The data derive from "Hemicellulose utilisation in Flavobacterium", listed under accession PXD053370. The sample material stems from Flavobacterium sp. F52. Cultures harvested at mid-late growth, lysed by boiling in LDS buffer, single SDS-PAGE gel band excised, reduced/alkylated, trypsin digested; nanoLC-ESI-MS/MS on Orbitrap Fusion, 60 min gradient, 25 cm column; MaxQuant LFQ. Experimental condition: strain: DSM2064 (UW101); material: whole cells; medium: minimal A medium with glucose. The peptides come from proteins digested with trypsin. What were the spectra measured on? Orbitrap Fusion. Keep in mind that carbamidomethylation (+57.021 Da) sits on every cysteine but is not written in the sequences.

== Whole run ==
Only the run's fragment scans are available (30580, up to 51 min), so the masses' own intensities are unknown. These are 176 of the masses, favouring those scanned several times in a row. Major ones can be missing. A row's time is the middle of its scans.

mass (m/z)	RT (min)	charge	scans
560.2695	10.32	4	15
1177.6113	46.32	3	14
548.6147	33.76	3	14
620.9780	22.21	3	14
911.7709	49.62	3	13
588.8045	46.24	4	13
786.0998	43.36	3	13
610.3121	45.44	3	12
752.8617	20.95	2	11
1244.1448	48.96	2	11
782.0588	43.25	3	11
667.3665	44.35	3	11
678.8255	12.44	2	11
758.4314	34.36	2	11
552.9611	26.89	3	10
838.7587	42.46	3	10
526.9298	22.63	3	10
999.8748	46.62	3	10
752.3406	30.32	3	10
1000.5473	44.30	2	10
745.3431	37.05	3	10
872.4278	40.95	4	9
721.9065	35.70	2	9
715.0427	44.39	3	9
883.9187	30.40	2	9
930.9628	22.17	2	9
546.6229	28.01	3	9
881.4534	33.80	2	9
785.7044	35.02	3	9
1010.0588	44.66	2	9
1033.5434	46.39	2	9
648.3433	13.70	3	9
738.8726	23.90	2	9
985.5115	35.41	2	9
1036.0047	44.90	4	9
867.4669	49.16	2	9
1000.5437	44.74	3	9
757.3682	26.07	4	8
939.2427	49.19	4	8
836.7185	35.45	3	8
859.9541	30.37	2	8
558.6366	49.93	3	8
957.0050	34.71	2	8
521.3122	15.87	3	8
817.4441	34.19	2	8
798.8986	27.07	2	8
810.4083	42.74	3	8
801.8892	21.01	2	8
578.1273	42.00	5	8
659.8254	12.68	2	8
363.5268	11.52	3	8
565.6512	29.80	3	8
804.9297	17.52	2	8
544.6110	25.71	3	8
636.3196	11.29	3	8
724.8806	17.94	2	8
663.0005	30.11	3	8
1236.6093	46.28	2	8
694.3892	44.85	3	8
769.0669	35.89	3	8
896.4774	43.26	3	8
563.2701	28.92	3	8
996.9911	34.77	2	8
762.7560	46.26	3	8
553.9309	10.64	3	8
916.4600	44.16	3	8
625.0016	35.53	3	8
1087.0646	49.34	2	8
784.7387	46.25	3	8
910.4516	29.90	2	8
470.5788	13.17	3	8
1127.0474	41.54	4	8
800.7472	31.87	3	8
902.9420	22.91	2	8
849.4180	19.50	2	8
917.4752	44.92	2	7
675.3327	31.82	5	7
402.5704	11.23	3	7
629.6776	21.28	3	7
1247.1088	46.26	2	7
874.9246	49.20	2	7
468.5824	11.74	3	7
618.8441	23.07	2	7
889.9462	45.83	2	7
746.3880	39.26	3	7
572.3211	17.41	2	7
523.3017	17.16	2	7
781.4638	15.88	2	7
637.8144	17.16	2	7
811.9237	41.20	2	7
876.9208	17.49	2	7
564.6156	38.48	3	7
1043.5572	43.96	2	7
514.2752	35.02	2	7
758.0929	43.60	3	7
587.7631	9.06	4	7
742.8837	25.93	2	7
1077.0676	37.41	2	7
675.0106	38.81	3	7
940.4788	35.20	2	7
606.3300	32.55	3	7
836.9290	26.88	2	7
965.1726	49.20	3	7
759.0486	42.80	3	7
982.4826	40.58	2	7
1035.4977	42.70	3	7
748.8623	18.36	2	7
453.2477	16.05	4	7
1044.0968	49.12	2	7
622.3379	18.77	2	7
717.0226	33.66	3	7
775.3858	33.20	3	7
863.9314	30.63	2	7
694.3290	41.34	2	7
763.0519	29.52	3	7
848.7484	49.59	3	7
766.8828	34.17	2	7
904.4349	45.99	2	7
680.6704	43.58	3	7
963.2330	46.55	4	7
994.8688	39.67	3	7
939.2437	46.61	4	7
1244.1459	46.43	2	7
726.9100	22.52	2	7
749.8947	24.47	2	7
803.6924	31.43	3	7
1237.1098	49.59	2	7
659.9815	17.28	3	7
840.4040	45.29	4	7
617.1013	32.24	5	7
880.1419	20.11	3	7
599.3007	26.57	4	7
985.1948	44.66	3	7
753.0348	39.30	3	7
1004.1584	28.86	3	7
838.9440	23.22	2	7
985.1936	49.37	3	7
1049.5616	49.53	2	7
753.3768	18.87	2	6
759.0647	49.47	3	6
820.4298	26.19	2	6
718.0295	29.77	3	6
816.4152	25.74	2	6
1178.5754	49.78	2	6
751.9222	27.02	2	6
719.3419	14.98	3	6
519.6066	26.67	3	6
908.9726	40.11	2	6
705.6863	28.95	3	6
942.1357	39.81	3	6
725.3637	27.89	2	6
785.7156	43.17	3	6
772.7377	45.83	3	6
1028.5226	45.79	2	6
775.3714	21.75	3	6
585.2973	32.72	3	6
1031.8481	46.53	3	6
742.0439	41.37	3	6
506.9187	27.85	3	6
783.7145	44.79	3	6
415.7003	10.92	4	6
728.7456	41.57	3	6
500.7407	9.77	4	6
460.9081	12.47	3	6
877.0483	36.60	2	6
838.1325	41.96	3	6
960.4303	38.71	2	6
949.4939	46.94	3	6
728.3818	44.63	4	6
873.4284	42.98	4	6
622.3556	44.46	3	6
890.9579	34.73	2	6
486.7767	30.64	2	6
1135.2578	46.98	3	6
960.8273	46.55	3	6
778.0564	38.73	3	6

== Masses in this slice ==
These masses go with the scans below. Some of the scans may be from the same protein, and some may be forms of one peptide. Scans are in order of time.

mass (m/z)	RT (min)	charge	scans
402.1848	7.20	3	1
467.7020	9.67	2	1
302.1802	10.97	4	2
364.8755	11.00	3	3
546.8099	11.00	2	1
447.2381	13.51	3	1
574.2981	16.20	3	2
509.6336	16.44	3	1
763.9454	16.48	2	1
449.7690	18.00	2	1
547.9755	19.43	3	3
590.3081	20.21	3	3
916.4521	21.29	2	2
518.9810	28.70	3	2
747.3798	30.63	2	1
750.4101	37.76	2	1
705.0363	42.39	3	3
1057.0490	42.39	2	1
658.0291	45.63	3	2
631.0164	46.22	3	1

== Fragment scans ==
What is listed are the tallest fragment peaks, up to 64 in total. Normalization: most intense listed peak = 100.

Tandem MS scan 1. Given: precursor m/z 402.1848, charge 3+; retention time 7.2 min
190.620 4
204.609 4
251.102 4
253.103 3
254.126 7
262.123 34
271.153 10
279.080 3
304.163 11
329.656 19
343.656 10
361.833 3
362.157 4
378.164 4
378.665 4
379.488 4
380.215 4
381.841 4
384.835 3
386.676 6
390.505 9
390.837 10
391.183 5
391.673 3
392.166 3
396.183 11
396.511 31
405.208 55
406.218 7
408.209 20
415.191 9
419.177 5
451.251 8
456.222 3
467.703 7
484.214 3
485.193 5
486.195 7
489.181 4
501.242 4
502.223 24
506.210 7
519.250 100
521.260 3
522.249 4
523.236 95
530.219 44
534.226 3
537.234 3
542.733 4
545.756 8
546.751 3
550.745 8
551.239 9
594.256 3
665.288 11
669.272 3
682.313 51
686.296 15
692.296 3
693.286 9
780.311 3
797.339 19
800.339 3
Ranked matches:
1) NRHDYNTER, firm
Assignments: 204.609 [b3^2] | 254.126 [b2-NH3] | 262.123 [b4^2] | 271.153 [b2] | 304.163 [y2] | 343.656 [b5^2] | 380.215 [a3] | 391.183 [b3-NH3] | 391.673 [b6-H2O^2] | 392.166 [b6-NH3^2] | 396.183 [prec-H2O^3] | 396.511 [prec-NH3^3] | 405.208 [y3] | 408.209 [b3] | 467.703 [y7^2] | 501.242 [y4-H2O] | 502.223 [y4-NH3] | 506.210 [b4-NH3] | 519.250 [y4] | 523.236 [b4] | 537.234 [y8-NH3^2] | 545.756 [y8^2] | 665.288 [y5-NH3] | 669.272 [b5-NH3] | 682.313 [y5] | 686.296 [b5] | 780.311 [y6-NH3] | 797.339 [y6] | 800.339 [b6]

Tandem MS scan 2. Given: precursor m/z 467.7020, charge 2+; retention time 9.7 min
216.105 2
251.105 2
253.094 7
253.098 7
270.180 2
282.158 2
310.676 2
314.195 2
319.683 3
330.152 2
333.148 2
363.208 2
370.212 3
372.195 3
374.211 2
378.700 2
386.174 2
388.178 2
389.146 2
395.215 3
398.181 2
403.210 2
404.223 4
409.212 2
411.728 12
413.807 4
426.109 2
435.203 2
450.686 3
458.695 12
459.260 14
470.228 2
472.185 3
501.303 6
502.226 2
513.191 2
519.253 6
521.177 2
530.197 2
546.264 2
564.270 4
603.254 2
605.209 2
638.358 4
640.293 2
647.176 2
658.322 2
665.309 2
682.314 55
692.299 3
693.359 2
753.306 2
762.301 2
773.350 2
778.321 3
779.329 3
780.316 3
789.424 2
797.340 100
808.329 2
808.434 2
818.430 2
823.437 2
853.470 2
Compared with scan 1, this peptide measures about 270.14 Da lighter. Shared peaks include scan 1's y4, y5 and y6. Shifted by that mass: scan 1's b4 to 253.094 (b2 here), b6 to 530.197 (b4 here).
Ranked matches:
1) HDYNTER, firm
Assignments: 253.094 [b2] | 333.148 [y5-NH3^2] | 388.178 [y3-NH3] | 458.695 [prec-H2O^2] | 502.226 [y4-NH3] | 519.253 [y4] | 530.197 [b4] | 682.314 [y5] | 779.329 [y6-H2O] | 780.316 [y6-NH3] | 797.340 [y6]

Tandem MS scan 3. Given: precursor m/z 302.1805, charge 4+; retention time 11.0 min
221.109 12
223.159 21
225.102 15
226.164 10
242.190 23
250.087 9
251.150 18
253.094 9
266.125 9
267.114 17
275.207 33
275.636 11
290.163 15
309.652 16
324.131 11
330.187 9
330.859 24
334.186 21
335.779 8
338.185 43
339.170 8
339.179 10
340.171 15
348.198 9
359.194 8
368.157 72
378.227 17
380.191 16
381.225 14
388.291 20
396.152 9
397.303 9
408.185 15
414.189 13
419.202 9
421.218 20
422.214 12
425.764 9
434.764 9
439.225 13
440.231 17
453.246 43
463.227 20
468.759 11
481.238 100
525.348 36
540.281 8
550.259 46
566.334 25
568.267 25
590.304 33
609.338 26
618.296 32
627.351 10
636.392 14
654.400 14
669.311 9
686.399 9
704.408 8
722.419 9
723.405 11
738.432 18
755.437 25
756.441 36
Ranked matches:
1) ISHLTEHLKK, firm
Assignments: 275.207 [y2] | 338.185 [b3] | 378.227 [y6^2] | 388.291 [y3] | 425.764 [y7-H2O^2] | 434.764 [y7^2] | 525.348 [y4] | 636.392 [y5-H2O] | 654.400 [y5] | 755.437 [y6]

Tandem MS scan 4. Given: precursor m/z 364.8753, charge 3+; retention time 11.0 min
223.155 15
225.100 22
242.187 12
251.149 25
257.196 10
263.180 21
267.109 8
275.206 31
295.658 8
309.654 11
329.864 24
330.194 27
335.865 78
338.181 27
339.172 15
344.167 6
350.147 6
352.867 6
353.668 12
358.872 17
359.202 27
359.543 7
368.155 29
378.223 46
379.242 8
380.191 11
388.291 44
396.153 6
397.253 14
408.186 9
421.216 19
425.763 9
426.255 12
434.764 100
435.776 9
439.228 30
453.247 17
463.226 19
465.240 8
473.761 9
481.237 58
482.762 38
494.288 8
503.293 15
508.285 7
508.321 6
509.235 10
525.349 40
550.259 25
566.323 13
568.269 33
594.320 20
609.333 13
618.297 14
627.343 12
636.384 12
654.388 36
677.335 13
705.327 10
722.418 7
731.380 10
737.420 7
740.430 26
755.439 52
Compared with scan 3, this peptide measures about 113.09 Da lighter. Recurring here: scan 3's y2, y3, y4, y5, y6, y6^2 and y7^2. Moved by the same mass: scan 3's b3 to 225.100 (b2 here).
Ranked matches:
1) SHLTEHLKK, firm
Assignments: 223.155 [internal HL-CO] | 225.100 [b2] | 242.187 [internal LK] | 251.149 [internal HL] | 257.196 [y2-H2O] | 263.180 [y4^2] | 267.109 [internal EH] | 275.206 [y2] | 335.865 [y8^3] | 338.181 [b3] | 344.167 [b6-H2O^2] | 350.147 [internal TEH-H2O] | 358.872 [prec-H2O^3] | 359.202 [prec-NH3^3] | 368.155 [internal TEH] | 378.223 [y6^2] | 379.242 [internal HLK] | 380.191 [internal EHL] | 388.291 [y3] | 421.216 [b4-H2O] | 425.763 [y7-H2O^2] | 426.255 [y7-NH3^2] | 434.764 [y7^2] | 439.228 [b4] | 465.240 [b8-NH3^2] | 473.761 [b8^2] | 481.237 [internal HLTE] | 494.288 [y8-H2O^2] | 503.293 [y8^2] | 508.285 [internal EHLK] | 508.321 [y4-NH3] | 525.349 [y4] | 550.259 [b5-H2O] | 568.269 [b5] | 636.384 [y5-H2O] | 654.388 [y5] | 677.335 [a6] | 705.327 [b6] | 737.420 [y6-H2O] | 755.439 [y6]

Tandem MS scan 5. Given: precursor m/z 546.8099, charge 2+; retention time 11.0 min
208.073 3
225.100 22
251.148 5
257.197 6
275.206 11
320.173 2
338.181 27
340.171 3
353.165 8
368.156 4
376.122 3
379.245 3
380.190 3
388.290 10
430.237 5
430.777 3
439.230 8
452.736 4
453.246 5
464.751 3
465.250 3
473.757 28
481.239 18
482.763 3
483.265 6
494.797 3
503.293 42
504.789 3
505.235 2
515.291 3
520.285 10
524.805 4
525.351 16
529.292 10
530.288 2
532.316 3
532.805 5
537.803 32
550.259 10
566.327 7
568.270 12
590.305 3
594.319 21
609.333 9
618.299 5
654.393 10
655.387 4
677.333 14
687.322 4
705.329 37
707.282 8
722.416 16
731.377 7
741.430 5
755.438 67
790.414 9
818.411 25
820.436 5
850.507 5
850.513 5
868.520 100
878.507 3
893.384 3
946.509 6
The same neutral mass as scan 4, in a different charge state and at about the same time. Recurring here: scan 4's b6, b8^2, y2, y3, y4, y5, y6 and y8^2.
Ranked matches:
1) SHLTEHLKK, firm
Assignments: 225.100 [b2] | 251.148 [internal HL] | 257.197 [y2-H2O] | 275.206 [y2] | 320.173 [b3-H2O] | 338.181 [b3] | 353.165 [b6^2] | 368.156 [internal TEH] | 379.245 [internal HLK] | 380.190 [internal EHL] | 388.290 [y3] | 439.230 [b4] | 464.751 [b8-H2O^2] | 465.250 [b8-H2O^2 M+1] | 473.757 [b8^2] | 481.239 [internal HLTE] | 503.293 [y8^2] | 525.351 [y4] | 537.803 [prec-H2O^2] | 550.259 [b5-H2O] | 568.270 [b5] | 654.393 [y5] | 677.333 [a6] | 687.322 [b6-H2O] | 705.329 [b6] | 755.438 [y6] | 790.414 [a7] | 818.411 [b7] | 850.513 [y7-H2O] | 868.520 [y7] | 946.509 [b8]

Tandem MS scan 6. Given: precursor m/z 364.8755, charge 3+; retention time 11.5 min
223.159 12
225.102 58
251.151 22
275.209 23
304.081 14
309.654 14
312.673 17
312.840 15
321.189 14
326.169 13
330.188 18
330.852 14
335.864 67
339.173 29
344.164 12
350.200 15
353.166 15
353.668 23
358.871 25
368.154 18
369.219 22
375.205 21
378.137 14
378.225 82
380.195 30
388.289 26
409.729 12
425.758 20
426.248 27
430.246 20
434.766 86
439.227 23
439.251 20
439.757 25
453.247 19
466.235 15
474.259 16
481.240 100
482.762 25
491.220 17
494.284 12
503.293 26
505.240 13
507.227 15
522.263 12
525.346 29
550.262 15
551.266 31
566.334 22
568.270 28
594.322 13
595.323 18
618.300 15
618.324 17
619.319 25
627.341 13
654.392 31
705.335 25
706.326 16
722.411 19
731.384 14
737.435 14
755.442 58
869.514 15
The same neutral mass as scan 5, in a different charge state and at about the same time. Shared peaks include that scan's b6, b6^2, y2, y3, y4, y5, y6 and y8^2.
Ranked matches:
1) SHLTEHLKK, firm
Assignments: 225.102 [b2] | 251.151 [internal HL] | 275.209 [y2] | 335.864 [y8^3] | 344.164 [b6-H2O^2] | 353.166 [b6^2] | 358.871 [prec-H2O^3] | 368.154 [internal TEH] | 369.219 [y6-H2O^2] | 378.225 [y6^2] | 388.289 [y3] | 425.758 [y7-H2O^2] | 426.248 [y7-NH3^2] | 434.766 [y7^2] | 439.227 [b4] | 481.240 [internal HLTE] | 494.284 [y8-H2O^2] | 503.293 [y8^2] | 525.346 [y4] | 550.262 [b5-H2O] | 568.270 [b5] | 654.392 [y5] | 705.335 [b6] | 737.435 [y6-H2O] | 755.442 [y6]

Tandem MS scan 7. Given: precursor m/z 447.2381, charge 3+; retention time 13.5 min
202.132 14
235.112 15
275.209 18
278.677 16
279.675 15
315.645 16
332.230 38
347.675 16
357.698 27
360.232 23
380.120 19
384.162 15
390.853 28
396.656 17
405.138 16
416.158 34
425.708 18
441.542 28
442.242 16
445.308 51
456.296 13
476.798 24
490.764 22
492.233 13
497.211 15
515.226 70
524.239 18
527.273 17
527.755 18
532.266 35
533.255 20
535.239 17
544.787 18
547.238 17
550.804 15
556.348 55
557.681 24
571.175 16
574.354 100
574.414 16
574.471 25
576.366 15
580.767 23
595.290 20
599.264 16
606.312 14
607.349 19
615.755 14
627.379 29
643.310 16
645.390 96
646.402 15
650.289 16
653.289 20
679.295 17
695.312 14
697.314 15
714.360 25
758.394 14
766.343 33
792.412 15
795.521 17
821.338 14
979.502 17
Ranked matches:
1) KTMGNYAELGKK, firm
Assignments: 275.209 [y2] | 278.677 [y5-H2O^2] | 332.230 [y3] | 445.308 [y4] | 515.226 [b5-NH3] | 533.255 [b10^2] | 556.348 [y5-H2O] | 574.354 [y5] | 606.312 [y11^2] | 627.379 [y6-H2O] | 645.390 [y6] | 695.312 [b6] | 766.343 [b7] | 979.502 [y9]

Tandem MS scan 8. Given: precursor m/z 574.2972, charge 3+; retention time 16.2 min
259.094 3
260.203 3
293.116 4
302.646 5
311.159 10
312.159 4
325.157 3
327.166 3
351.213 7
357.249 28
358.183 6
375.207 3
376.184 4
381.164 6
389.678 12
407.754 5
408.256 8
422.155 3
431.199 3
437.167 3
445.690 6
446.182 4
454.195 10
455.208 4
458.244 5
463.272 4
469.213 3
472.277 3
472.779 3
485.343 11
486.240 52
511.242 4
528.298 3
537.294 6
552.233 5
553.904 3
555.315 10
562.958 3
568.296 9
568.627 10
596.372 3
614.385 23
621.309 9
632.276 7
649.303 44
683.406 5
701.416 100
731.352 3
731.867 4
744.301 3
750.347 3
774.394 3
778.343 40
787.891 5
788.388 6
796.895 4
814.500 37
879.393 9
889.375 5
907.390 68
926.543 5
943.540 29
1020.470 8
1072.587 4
Ranked matches:
1) SRNQYEEISEKPLK, firm
Assignments: 259.094 [internal EE] | 325.157 [b5^2] | 351.213 [y6^2] | 357.249 [y3] | 358.183 [b3] | 381.164 [b6-NH3^2] | 389.678 [b6^2] | 407.754 [y7^2] | 422.155 [internal YEE] | 445.690 [b7-NH3^2] | 454.195 [b7^2] | 458.244 [a4] | 463.272 [y8-H2O^2] | 469.213 [b4-NH3] | 472.277 [y8^2] | 472.779 [y8^2 M+1] | 485.343 [y4] | 486.240 [b4] | 568.296 [prec-H2O^3] | 568.627 [prec-NH3^3] | 596.372 [y5-H2O] | 614.385 [y5] | 621.309 [a5] | 632.276 [b5-NH3] | 649.303 [b5] | 683.406 [y6-H2O] | 701.416 [y6] | 731.352 [b12^2] | 750.347 [a6] | 778.343 [b6] | 787.891 [b13^2] | 788.388 [b13^2 M+1] | 814.500 [y7] | 879.393 [a7] | 889.375 [b7-H2O] | 907.390 [b7] | 943.540 [y8] | 1020.470 [b8] | 1072.587 [y9]

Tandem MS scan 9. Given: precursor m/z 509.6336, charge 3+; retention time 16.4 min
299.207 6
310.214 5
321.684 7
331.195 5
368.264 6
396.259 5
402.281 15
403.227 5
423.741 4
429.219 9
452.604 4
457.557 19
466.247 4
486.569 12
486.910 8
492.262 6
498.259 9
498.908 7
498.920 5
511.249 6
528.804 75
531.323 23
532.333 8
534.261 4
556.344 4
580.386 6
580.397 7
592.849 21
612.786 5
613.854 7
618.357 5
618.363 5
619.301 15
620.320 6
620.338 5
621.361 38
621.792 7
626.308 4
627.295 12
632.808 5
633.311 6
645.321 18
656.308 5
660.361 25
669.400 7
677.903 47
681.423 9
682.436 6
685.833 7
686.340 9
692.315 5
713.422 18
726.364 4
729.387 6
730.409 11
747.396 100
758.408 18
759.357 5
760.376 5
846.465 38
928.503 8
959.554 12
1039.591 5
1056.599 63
Ranked matches:
1) TAIGKPLVSEEVRK, fair
2) TALGKPLVSEEVRK, speculative
Leucine and isoleucine cannot be told apart here.
Assignments for the first candidate: 299.207 [internal IGK] | 310.214 [internal PLV] | 321.684 [y5-H2O^2] | 396.259 [internal IGKP] | 402.281 [y3] | 528.804 [y9^2] | 531.323 [y4] | 592.849 [y10^2] | 621.361 [y11^2] | 660.361 [y5] | 677.903 [y12^2] | 681.423 [b7] | 713.422 [y13^2] | 729.387 [y6-H2O] | 747.396 [y6] | 846.465 [y7] | 959.554 [y8] | 1056.599 [y9]

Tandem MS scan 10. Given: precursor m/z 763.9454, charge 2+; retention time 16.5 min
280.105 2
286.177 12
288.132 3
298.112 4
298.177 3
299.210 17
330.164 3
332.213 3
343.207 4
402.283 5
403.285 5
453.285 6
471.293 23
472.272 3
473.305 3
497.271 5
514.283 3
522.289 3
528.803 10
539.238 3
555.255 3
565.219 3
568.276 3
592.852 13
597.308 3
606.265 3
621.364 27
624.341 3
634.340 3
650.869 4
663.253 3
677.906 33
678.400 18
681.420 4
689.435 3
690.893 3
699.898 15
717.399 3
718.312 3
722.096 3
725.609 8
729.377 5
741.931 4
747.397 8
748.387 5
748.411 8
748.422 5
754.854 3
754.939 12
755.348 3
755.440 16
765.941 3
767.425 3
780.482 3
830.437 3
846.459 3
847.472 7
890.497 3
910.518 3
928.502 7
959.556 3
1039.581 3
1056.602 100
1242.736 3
Ranked matches:
1) TAIGKPLVSEEVRK, fair
2) TALGKPLVSEEVRK, speculative
Leucine and isoleucine cannot be told apart here.
Assignments for the first candidate: 286.177 [b3] | 332.213 [b7-H2O^2] | 402.283 [y3] | 453.285 [b5-H2O] | 471.293 [b5] | 528.803 [y9^2] | 592.852 [y10^2] | 621.364 [y11^2] | 677.906 [y12^2] | 681.420 [b7] | 690.893 [b13^2] | 729.377 [y6-H2O] | 747.397 [y6] | 754.939 [prec-H2O^2] | 755.440 [prec-NH3^2] | 846.459 [y7] | 959.556 [y8] | 1039.581 [y9-NH3] | 1056.602 [y9]

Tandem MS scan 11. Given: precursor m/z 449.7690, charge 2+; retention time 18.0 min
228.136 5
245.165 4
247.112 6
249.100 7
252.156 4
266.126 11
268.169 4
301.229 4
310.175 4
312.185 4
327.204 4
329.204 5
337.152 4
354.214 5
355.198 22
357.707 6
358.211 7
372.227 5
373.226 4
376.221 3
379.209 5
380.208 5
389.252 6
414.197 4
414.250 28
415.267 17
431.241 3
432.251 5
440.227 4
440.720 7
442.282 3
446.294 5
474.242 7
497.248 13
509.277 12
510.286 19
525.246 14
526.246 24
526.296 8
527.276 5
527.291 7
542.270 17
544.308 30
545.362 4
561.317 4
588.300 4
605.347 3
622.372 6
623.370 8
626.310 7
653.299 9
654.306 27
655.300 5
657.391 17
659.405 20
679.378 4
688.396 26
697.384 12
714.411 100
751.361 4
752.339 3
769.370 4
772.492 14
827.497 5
Ranked matches:
1) AIGNPISVK, tentative
Assignments: 329.204 [y6^2] | 357.707 [y7^2] | 414.250 [y8^2] | 446.294 [y4] | 657.391 [y6] | 697.384 [y7-NH3] | 714.411 [y7] | 827.497 [y8]

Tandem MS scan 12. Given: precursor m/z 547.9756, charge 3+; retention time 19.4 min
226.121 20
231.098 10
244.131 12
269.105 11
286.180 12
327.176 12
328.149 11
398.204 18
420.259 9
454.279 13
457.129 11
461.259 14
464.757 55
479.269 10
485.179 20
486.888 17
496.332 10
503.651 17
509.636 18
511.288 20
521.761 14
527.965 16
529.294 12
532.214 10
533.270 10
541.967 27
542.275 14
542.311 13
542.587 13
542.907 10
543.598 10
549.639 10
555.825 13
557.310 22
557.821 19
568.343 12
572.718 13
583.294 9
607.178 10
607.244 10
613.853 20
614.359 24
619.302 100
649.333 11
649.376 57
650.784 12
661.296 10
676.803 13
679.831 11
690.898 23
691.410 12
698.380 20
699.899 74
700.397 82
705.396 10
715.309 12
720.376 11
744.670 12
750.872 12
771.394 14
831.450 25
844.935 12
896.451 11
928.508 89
Ranked matches:
1) DKTAIGKPLVSEEVR, fair
2) DKTALGKPLVSEEVR, speculative
Leucine and isoleucine cannot be told apart here.
Assignments for the first candidate: 226.121 [b2-H2O] | 244.131 [b2] | 328.149 [b3-NH3] | 398.204 [b4-H2O] | 464.757 [y8^2] | 509.636 [y14^3] | 511.288 [b5-H2O] | 529.294 [b5] | 541.967 [prec-H2O^3] | 542.311 [prec-NH3^3] | 555.825 [b11^2] | 557.310 [y10^2] | 613.853 [y11^2] | 614.359 [y11^2 M+1] | 619.302 [y5] | 649.376 [y12^2] | 690.898 [y13-H2O^2] | 699.899 [y13^2] | 700.397 [y13^2 M+1] | 831.450 [y7] | 928.508 [y8]

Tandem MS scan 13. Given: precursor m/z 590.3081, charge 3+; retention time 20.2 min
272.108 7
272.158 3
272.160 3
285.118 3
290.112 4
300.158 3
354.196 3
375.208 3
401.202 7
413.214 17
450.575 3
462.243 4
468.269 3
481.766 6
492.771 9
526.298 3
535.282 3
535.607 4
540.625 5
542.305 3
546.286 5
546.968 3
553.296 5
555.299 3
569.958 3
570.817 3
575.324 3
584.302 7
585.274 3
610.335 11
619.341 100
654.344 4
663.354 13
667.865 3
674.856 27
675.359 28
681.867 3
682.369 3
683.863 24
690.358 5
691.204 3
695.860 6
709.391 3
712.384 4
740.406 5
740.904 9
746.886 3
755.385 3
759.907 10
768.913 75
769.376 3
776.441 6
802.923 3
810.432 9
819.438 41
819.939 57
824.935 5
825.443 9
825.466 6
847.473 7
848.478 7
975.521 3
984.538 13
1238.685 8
Ranked matches:
1) MTGLEPGVHAIHIHEK, firm
Assignments: 272.108 [b3-H2O] | 272.160 [internal TGL] | 290.112 [b3] | 401.202 [internal TGLE] | 413.214 [y3] | 462.243 [internal PGVHA] | 492.771 [y8^2] | 526.298 [y4] | 542.305 [y9^2] | 570.817 [y10^2] | 584.302 [prec-H2O^3] | 610.335 [y11-H2O^2] | 619.341 [y11^2] | 663.354 [y5] | 674.856 [y12-H2O^2] | 675.359 [y12-NH3^2] | 683.863 [y12^2] | 740.406 [y13^2] | 740.904 [y13^2 M+1] | 759.907 [y14-H2O^2] | 768.913 [y14^2] | 776.441 [y6] | 810.432 [y15-H2O^2] | 819.438 [y15^2] | 819.939 [y15^2 M+1] | 847.473 [y7] | 848.478 [y7 M+1] | 984.538 [y8]

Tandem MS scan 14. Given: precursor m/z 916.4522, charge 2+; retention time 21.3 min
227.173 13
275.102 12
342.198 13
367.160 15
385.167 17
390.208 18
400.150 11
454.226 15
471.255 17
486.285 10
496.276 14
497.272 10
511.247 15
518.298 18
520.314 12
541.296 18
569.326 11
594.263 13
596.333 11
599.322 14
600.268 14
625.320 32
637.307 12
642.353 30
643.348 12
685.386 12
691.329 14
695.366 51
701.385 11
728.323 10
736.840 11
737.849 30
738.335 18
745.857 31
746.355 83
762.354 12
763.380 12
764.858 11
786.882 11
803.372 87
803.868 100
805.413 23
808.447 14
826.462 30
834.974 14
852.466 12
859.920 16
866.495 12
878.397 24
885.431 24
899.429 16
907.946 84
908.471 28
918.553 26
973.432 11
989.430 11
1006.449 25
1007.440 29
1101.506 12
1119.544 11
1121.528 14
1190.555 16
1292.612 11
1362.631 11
Ranked matches:
1) LIDQATAIEDDETRNK, firm
Assignments: 227.173 [b2] | 342.198 [b3] | 518.298 [y4] | 541.296 [b5] | 625.320 [b6-NH3] | 637.307 [y11-H2O^2] | 642.353 [b6] | 695.366 [b7-H2O] | 736.840 [y13-H2O^2] | 745.857 [y13^2] | 803.372 [y14^2] | 803.868 [y14^2 M+1] | 808.447 [b8-H2O] | 826.462 [b8] | 859.920 [y15^2] | 907.946 [prec-NH3^2] | 989.430 [y8-NH3] | 1006.449 [y8] | 1101.506 [y9-H2O] | 1119.544 [y9] | 1190.555 [y10] | 1362.631 [y12]

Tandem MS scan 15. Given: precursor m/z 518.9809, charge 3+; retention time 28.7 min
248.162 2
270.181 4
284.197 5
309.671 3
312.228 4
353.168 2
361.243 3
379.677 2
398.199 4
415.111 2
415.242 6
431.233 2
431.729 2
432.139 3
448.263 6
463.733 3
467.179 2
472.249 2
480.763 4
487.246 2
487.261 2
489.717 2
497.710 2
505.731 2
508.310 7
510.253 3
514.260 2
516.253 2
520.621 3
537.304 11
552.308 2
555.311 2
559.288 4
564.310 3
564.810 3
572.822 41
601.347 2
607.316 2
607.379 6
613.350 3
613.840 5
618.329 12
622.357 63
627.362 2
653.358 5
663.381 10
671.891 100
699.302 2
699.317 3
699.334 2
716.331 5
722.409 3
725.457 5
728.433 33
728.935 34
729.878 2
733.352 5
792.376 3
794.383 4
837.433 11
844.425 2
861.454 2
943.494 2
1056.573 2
Ranked matches:
1) VLVVALVKDEASRR, firm
Assignments: 270.181 [internal VVA] | 284.197 [internal VAL] | 309.671 [y5^2] | 312.228 [b3] | 415.242 [y11^3] | 431.233 [y7^2] | 448.263 [y12^3] | 472.249 [y8-NH3^2] | 480.763 [y8^2] | 537.304 [y9^2] | 564.310 [y10-NH3^2] | 564.810 [y10-NH3^2 M+1] | 572.822 [y10^2] | 613.350 [y11-H2O^2] | 613.840 [y11-NH3^2] | 618.329 [y5] | 622.357 [y11^2] | 663.381 [y12-NH3^2] | 671.891 [y12^2] | 716.331 [y6-NH3] | 728.433 [y13^2] | 728.935 [y13^2 M+1] | 733.352 [y6] | 844.425 [y7-NH3] | 861.454 [y7] | 943.494 [y8-NH3] | 1056.573 [y9-NH3]

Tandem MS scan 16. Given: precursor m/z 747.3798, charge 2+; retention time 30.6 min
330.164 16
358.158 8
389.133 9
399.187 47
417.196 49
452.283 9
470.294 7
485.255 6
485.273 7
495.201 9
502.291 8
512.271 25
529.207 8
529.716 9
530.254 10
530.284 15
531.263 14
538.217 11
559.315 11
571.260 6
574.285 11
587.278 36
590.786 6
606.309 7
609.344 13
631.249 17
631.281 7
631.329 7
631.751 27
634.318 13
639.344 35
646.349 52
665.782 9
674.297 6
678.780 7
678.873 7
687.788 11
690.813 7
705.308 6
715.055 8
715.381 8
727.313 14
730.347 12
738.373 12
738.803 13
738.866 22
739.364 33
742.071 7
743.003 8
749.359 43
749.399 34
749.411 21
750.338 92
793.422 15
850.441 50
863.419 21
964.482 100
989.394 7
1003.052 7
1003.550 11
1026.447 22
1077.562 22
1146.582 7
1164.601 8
Ranked matches:
1) SELSINGFSGNQIK, firm
Assignments: 330.164 [b3] | 399.187 [b4-H2O] | 417.196 [b4] | 485.273 [y4-NH3] | 502.291 [y4] | 512.271 [b5-H2O] | 530.284 [b5] | 559.315 [y5] | 574.285 [y11-NH3^2] | 639.344 [y12^2] | 646.349 [y6] | 738.373 [prec-H2O^2] | 738.866 [prec-NH3^2] | 739.364 [prec-NH3^2 M+1] | 793.422 [y7] | 850.441 [y8] | 964.482 [y9] | 1077.562 [y10] | 1146.582 [y11-H2O] | 1164.601 [y11]

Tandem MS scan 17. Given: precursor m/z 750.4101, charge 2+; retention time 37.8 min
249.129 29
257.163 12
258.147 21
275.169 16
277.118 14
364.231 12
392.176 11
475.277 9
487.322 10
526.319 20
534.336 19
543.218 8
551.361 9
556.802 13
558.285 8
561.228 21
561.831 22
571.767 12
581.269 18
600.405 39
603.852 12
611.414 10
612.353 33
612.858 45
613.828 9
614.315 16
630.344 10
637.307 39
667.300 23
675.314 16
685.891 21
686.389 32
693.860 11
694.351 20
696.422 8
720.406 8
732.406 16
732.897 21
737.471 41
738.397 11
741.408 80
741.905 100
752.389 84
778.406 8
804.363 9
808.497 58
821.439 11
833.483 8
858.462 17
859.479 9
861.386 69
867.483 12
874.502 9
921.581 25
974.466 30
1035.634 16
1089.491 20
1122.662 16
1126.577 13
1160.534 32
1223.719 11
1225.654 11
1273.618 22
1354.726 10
Ranked matches:
1) EFTSNLAHLLVQK, firm
Assignments: 258.147 [y2-NH3] | 275.169 [y2] | 277.118 [b2] | 364.231 [internal HLL] | 487.322 [y4] | 561.228 [b5-H2O] | 561.831 [y10^2] | 600.405 [y5] | 603.852 [y11-NH3^2] | 612.353 [y11^2] | 612.858 [y11^2 M+1] | 685.891 [y12^2] | 686.389 [y12^2 M+1] | 737.471 [y6] | 741.408 [prec-H2O^2] | 741.905 [prec-NH3^2] | 808.497 [y7] | 921.581 [y8] | 1035.634 [y9] | 1122.662 [y10] | 1126.577 [b10] | 1223.719 [y11] | 1225.654 [b11]
Further peaks fit a co-eluting peptide: ILLADIGHFESER, charge 2, m/z 750.39; its peaks: 526.319 [b5] | 667.300 [y5] | 696.422 [b7] | 804.363 [y6] | 833.483 [b8] | 861.386 [y7] | 974.466 [y8] | 1089.491 [y9] | 1160.534 [y10] | 1273.618 [y11]

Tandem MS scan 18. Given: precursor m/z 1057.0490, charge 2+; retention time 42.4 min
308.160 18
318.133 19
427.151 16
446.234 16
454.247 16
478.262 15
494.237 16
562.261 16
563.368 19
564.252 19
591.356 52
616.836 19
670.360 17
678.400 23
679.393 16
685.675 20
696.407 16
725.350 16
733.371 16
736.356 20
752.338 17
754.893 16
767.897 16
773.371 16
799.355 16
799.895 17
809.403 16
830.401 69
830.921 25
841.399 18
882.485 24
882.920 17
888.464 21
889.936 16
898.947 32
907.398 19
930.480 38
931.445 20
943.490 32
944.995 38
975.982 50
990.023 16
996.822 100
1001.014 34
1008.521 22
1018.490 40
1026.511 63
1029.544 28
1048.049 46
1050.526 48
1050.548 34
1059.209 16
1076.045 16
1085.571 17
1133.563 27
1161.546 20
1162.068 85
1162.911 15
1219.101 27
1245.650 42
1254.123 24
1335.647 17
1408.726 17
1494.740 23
Ranked matches:
1) INLLHSTEELLNTTDLMR, good
Assignments: 563.368 [a5] | 591.356 [b5] | 678.400 [b6] | 736.356 [y6] | 830.401 [y14^2] | 943.490 [y16^2] | 1048.049 [prec-H2O^2] | 1133.563 [b10-NH3]

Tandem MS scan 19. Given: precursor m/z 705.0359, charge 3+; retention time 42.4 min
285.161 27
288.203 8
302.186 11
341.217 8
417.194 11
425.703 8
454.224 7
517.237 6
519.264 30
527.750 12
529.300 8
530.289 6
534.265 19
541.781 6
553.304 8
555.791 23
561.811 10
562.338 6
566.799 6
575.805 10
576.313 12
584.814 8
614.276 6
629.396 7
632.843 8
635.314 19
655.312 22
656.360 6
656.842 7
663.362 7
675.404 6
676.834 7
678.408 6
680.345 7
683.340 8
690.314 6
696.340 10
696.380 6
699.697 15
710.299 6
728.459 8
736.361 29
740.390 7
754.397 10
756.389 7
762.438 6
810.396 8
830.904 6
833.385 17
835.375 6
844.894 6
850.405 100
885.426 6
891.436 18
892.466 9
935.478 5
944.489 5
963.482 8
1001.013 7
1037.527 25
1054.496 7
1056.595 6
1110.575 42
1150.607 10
Ranked matches:
1) INLLHSTEELLNTTDLMR, good
Assignments: 341.217 [b3] | 417.194 [y7-NH3^2] | 425.703 [y7^2] | 517.237 [y4-NH3] | 519.264 [b9^2] | 534.265 [y4] | 566.799 [b10-H2O^2] | 575.805 [b10^2] | 635.314 [y5] | 736.361 [y6] | 833.385 [y7-NH3] | 850.405 [y7] | 891.436 [b8-NH3] | 963.482 [y8] | 1037.527 [b9] | 1150.607 [b10]

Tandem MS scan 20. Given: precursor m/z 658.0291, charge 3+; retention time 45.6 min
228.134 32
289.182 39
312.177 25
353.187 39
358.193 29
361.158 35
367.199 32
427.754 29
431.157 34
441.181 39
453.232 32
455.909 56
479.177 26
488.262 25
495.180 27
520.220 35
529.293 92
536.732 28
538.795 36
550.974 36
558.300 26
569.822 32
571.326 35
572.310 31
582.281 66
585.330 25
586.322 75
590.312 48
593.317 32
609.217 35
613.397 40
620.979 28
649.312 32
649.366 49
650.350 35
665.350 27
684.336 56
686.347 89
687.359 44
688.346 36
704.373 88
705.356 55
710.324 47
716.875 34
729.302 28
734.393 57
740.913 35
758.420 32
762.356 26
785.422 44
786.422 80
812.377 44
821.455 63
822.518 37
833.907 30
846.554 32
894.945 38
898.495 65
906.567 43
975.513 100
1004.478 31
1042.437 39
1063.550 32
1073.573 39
Ranked matches:
1) MLVNIDVLVTGLNNTLDK, good
Assignments: 358.193 [y3-NH3] | 488.262 [y9^2] | 571.326 [b5] | 572.310 [y5-H2O] | 585.330 [y11-H2O^2] | 590.312 [y5] | 686.347 [b6] | 785.422 [b7] | 898.495 [b8] | 975.513 [y9]

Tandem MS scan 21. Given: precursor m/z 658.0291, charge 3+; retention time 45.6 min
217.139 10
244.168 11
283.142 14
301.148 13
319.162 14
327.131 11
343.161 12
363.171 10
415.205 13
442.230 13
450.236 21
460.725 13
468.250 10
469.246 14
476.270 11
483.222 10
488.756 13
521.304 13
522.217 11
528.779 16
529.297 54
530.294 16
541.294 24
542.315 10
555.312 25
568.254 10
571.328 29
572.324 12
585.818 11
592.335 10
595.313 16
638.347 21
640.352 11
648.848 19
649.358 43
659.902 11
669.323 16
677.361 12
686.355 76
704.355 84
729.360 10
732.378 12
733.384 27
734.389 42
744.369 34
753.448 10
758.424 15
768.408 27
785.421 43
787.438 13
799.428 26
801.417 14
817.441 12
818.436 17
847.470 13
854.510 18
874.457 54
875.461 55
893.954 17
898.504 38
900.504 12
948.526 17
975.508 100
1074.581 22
Same precursor as scan 20 and at about the same time. Shared peaks include that scan's b5, b6, b7, b8 and y9.
Ranked matches:
1) MLVNIDVLVTGLNNTLDK, firm
Assignments: 217.139 [a2] | 343.161 [internal NID] | 442.230 [internal VNID] | 476.270 [y4] | 571.328 [b5] | 585.818 [y11-NH3^2] | 669.323 [b6-NH3] | 686.355 [b6] | 704.355 [y6] | 785.421 [b7] | 799.428 [y7-H2O] | 817.441 [y7] | 874.457 [y8] | 875.461 [y8 M+1] | 898.504 [b8] | 975.508 [y9] | 1074.581 [y10]

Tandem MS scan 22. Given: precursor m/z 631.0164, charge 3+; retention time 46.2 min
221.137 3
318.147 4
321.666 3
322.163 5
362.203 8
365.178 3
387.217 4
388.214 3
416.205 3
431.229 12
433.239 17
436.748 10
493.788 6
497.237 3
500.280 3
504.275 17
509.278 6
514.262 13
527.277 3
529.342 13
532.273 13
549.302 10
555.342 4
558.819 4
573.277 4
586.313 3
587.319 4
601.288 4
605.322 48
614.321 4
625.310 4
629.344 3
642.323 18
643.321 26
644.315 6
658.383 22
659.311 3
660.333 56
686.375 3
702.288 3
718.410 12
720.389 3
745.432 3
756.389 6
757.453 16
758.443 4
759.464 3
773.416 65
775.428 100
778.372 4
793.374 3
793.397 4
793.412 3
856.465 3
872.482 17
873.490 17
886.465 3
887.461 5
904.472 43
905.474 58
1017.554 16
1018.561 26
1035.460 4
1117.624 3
Ranked matches: no peptide assigned

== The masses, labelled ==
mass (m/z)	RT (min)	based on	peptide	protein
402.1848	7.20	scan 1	NRHDYNTER	rpsO
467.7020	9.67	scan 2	HDYNTER	rpsO
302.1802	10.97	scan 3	ISHLTEHLKK	rpsO
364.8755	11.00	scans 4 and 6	SHLTEHLKK	rpsO
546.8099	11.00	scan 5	SHLTEHLKK	rpsO
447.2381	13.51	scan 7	KTMGNYAELGKK	Alpha/beta hydrolase (A0A444VU15)
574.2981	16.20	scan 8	SRNQYEEISEKPLK	-
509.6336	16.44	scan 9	TAIGKPLVSEEVRK (I or L uncertain)	Alpha/beta hydrolase (A0A444VU15)
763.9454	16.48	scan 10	TAIGKPLVSEEVRK (I or L uncertain)	Alpha/beta hydrolase (A0A444VU15)
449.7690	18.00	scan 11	AIGNPISVK (only a guess)	Por secretion system C-terminal sorting domain-containing protein (A0AAC9GJW0), if the peptide is right
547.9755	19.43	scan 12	DKTAIGKPLVSEEVR (I or L uncertain)	Alpha/beta hydrolase (A0A444VU15)
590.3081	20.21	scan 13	MTGLEPGVHAIHIHEK	-
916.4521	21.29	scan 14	LIDQATAIEDDETRNK	DUF4290 domain containing protein (A0A444VVH3)
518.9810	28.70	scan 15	VLVVALVKDEASRR	DUF4136 domain-containing protein (A0A444W0G5)
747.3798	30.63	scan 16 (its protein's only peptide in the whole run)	SELSINGFSGNQIK	Vitamin B12 transporter BtuB (A0AAC9D2A5) (rests on one peptide)
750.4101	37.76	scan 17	EFTSNLAHLLVQK	-
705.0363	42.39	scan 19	INLLHSTEELLNTTDLMR	DUF4290 domain containing protein (A0A444VVH3)
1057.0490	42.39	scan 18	INLLHSTEELLNTTDLMR	DUF4290 domain containing protein (A0A444VVH3)
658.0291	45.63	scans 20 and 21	MLVNIDVLVTGLNNTLDK	-
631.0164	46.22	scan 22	unknown	-

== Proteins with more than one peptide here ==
- Scans 1, 2, 3, 4, 5 and 6: 4 peptides of Small ribosomal subunit protein uS15 (rpsO, A0A1G5B0E8, Flavobacterium anhuiense). These scans cover residues 35-53 of its 88 residues.
- Scans 7, 9, 10 and 12: 3 peptides of Alpha/beta hydrolase (NU08_3883, A0A444VU15, Flavobacterium anhuiense). These scans cover residues 266-292 of its 329 residues.
- Scans 14, 18 and 19: 2 peptides of DUF4290 domain containing protein (NU08_3214, A0A444VVH3, Flavobacterium anhuiense). These scans cover residues 38-53 and 184-201 of its 239 residues.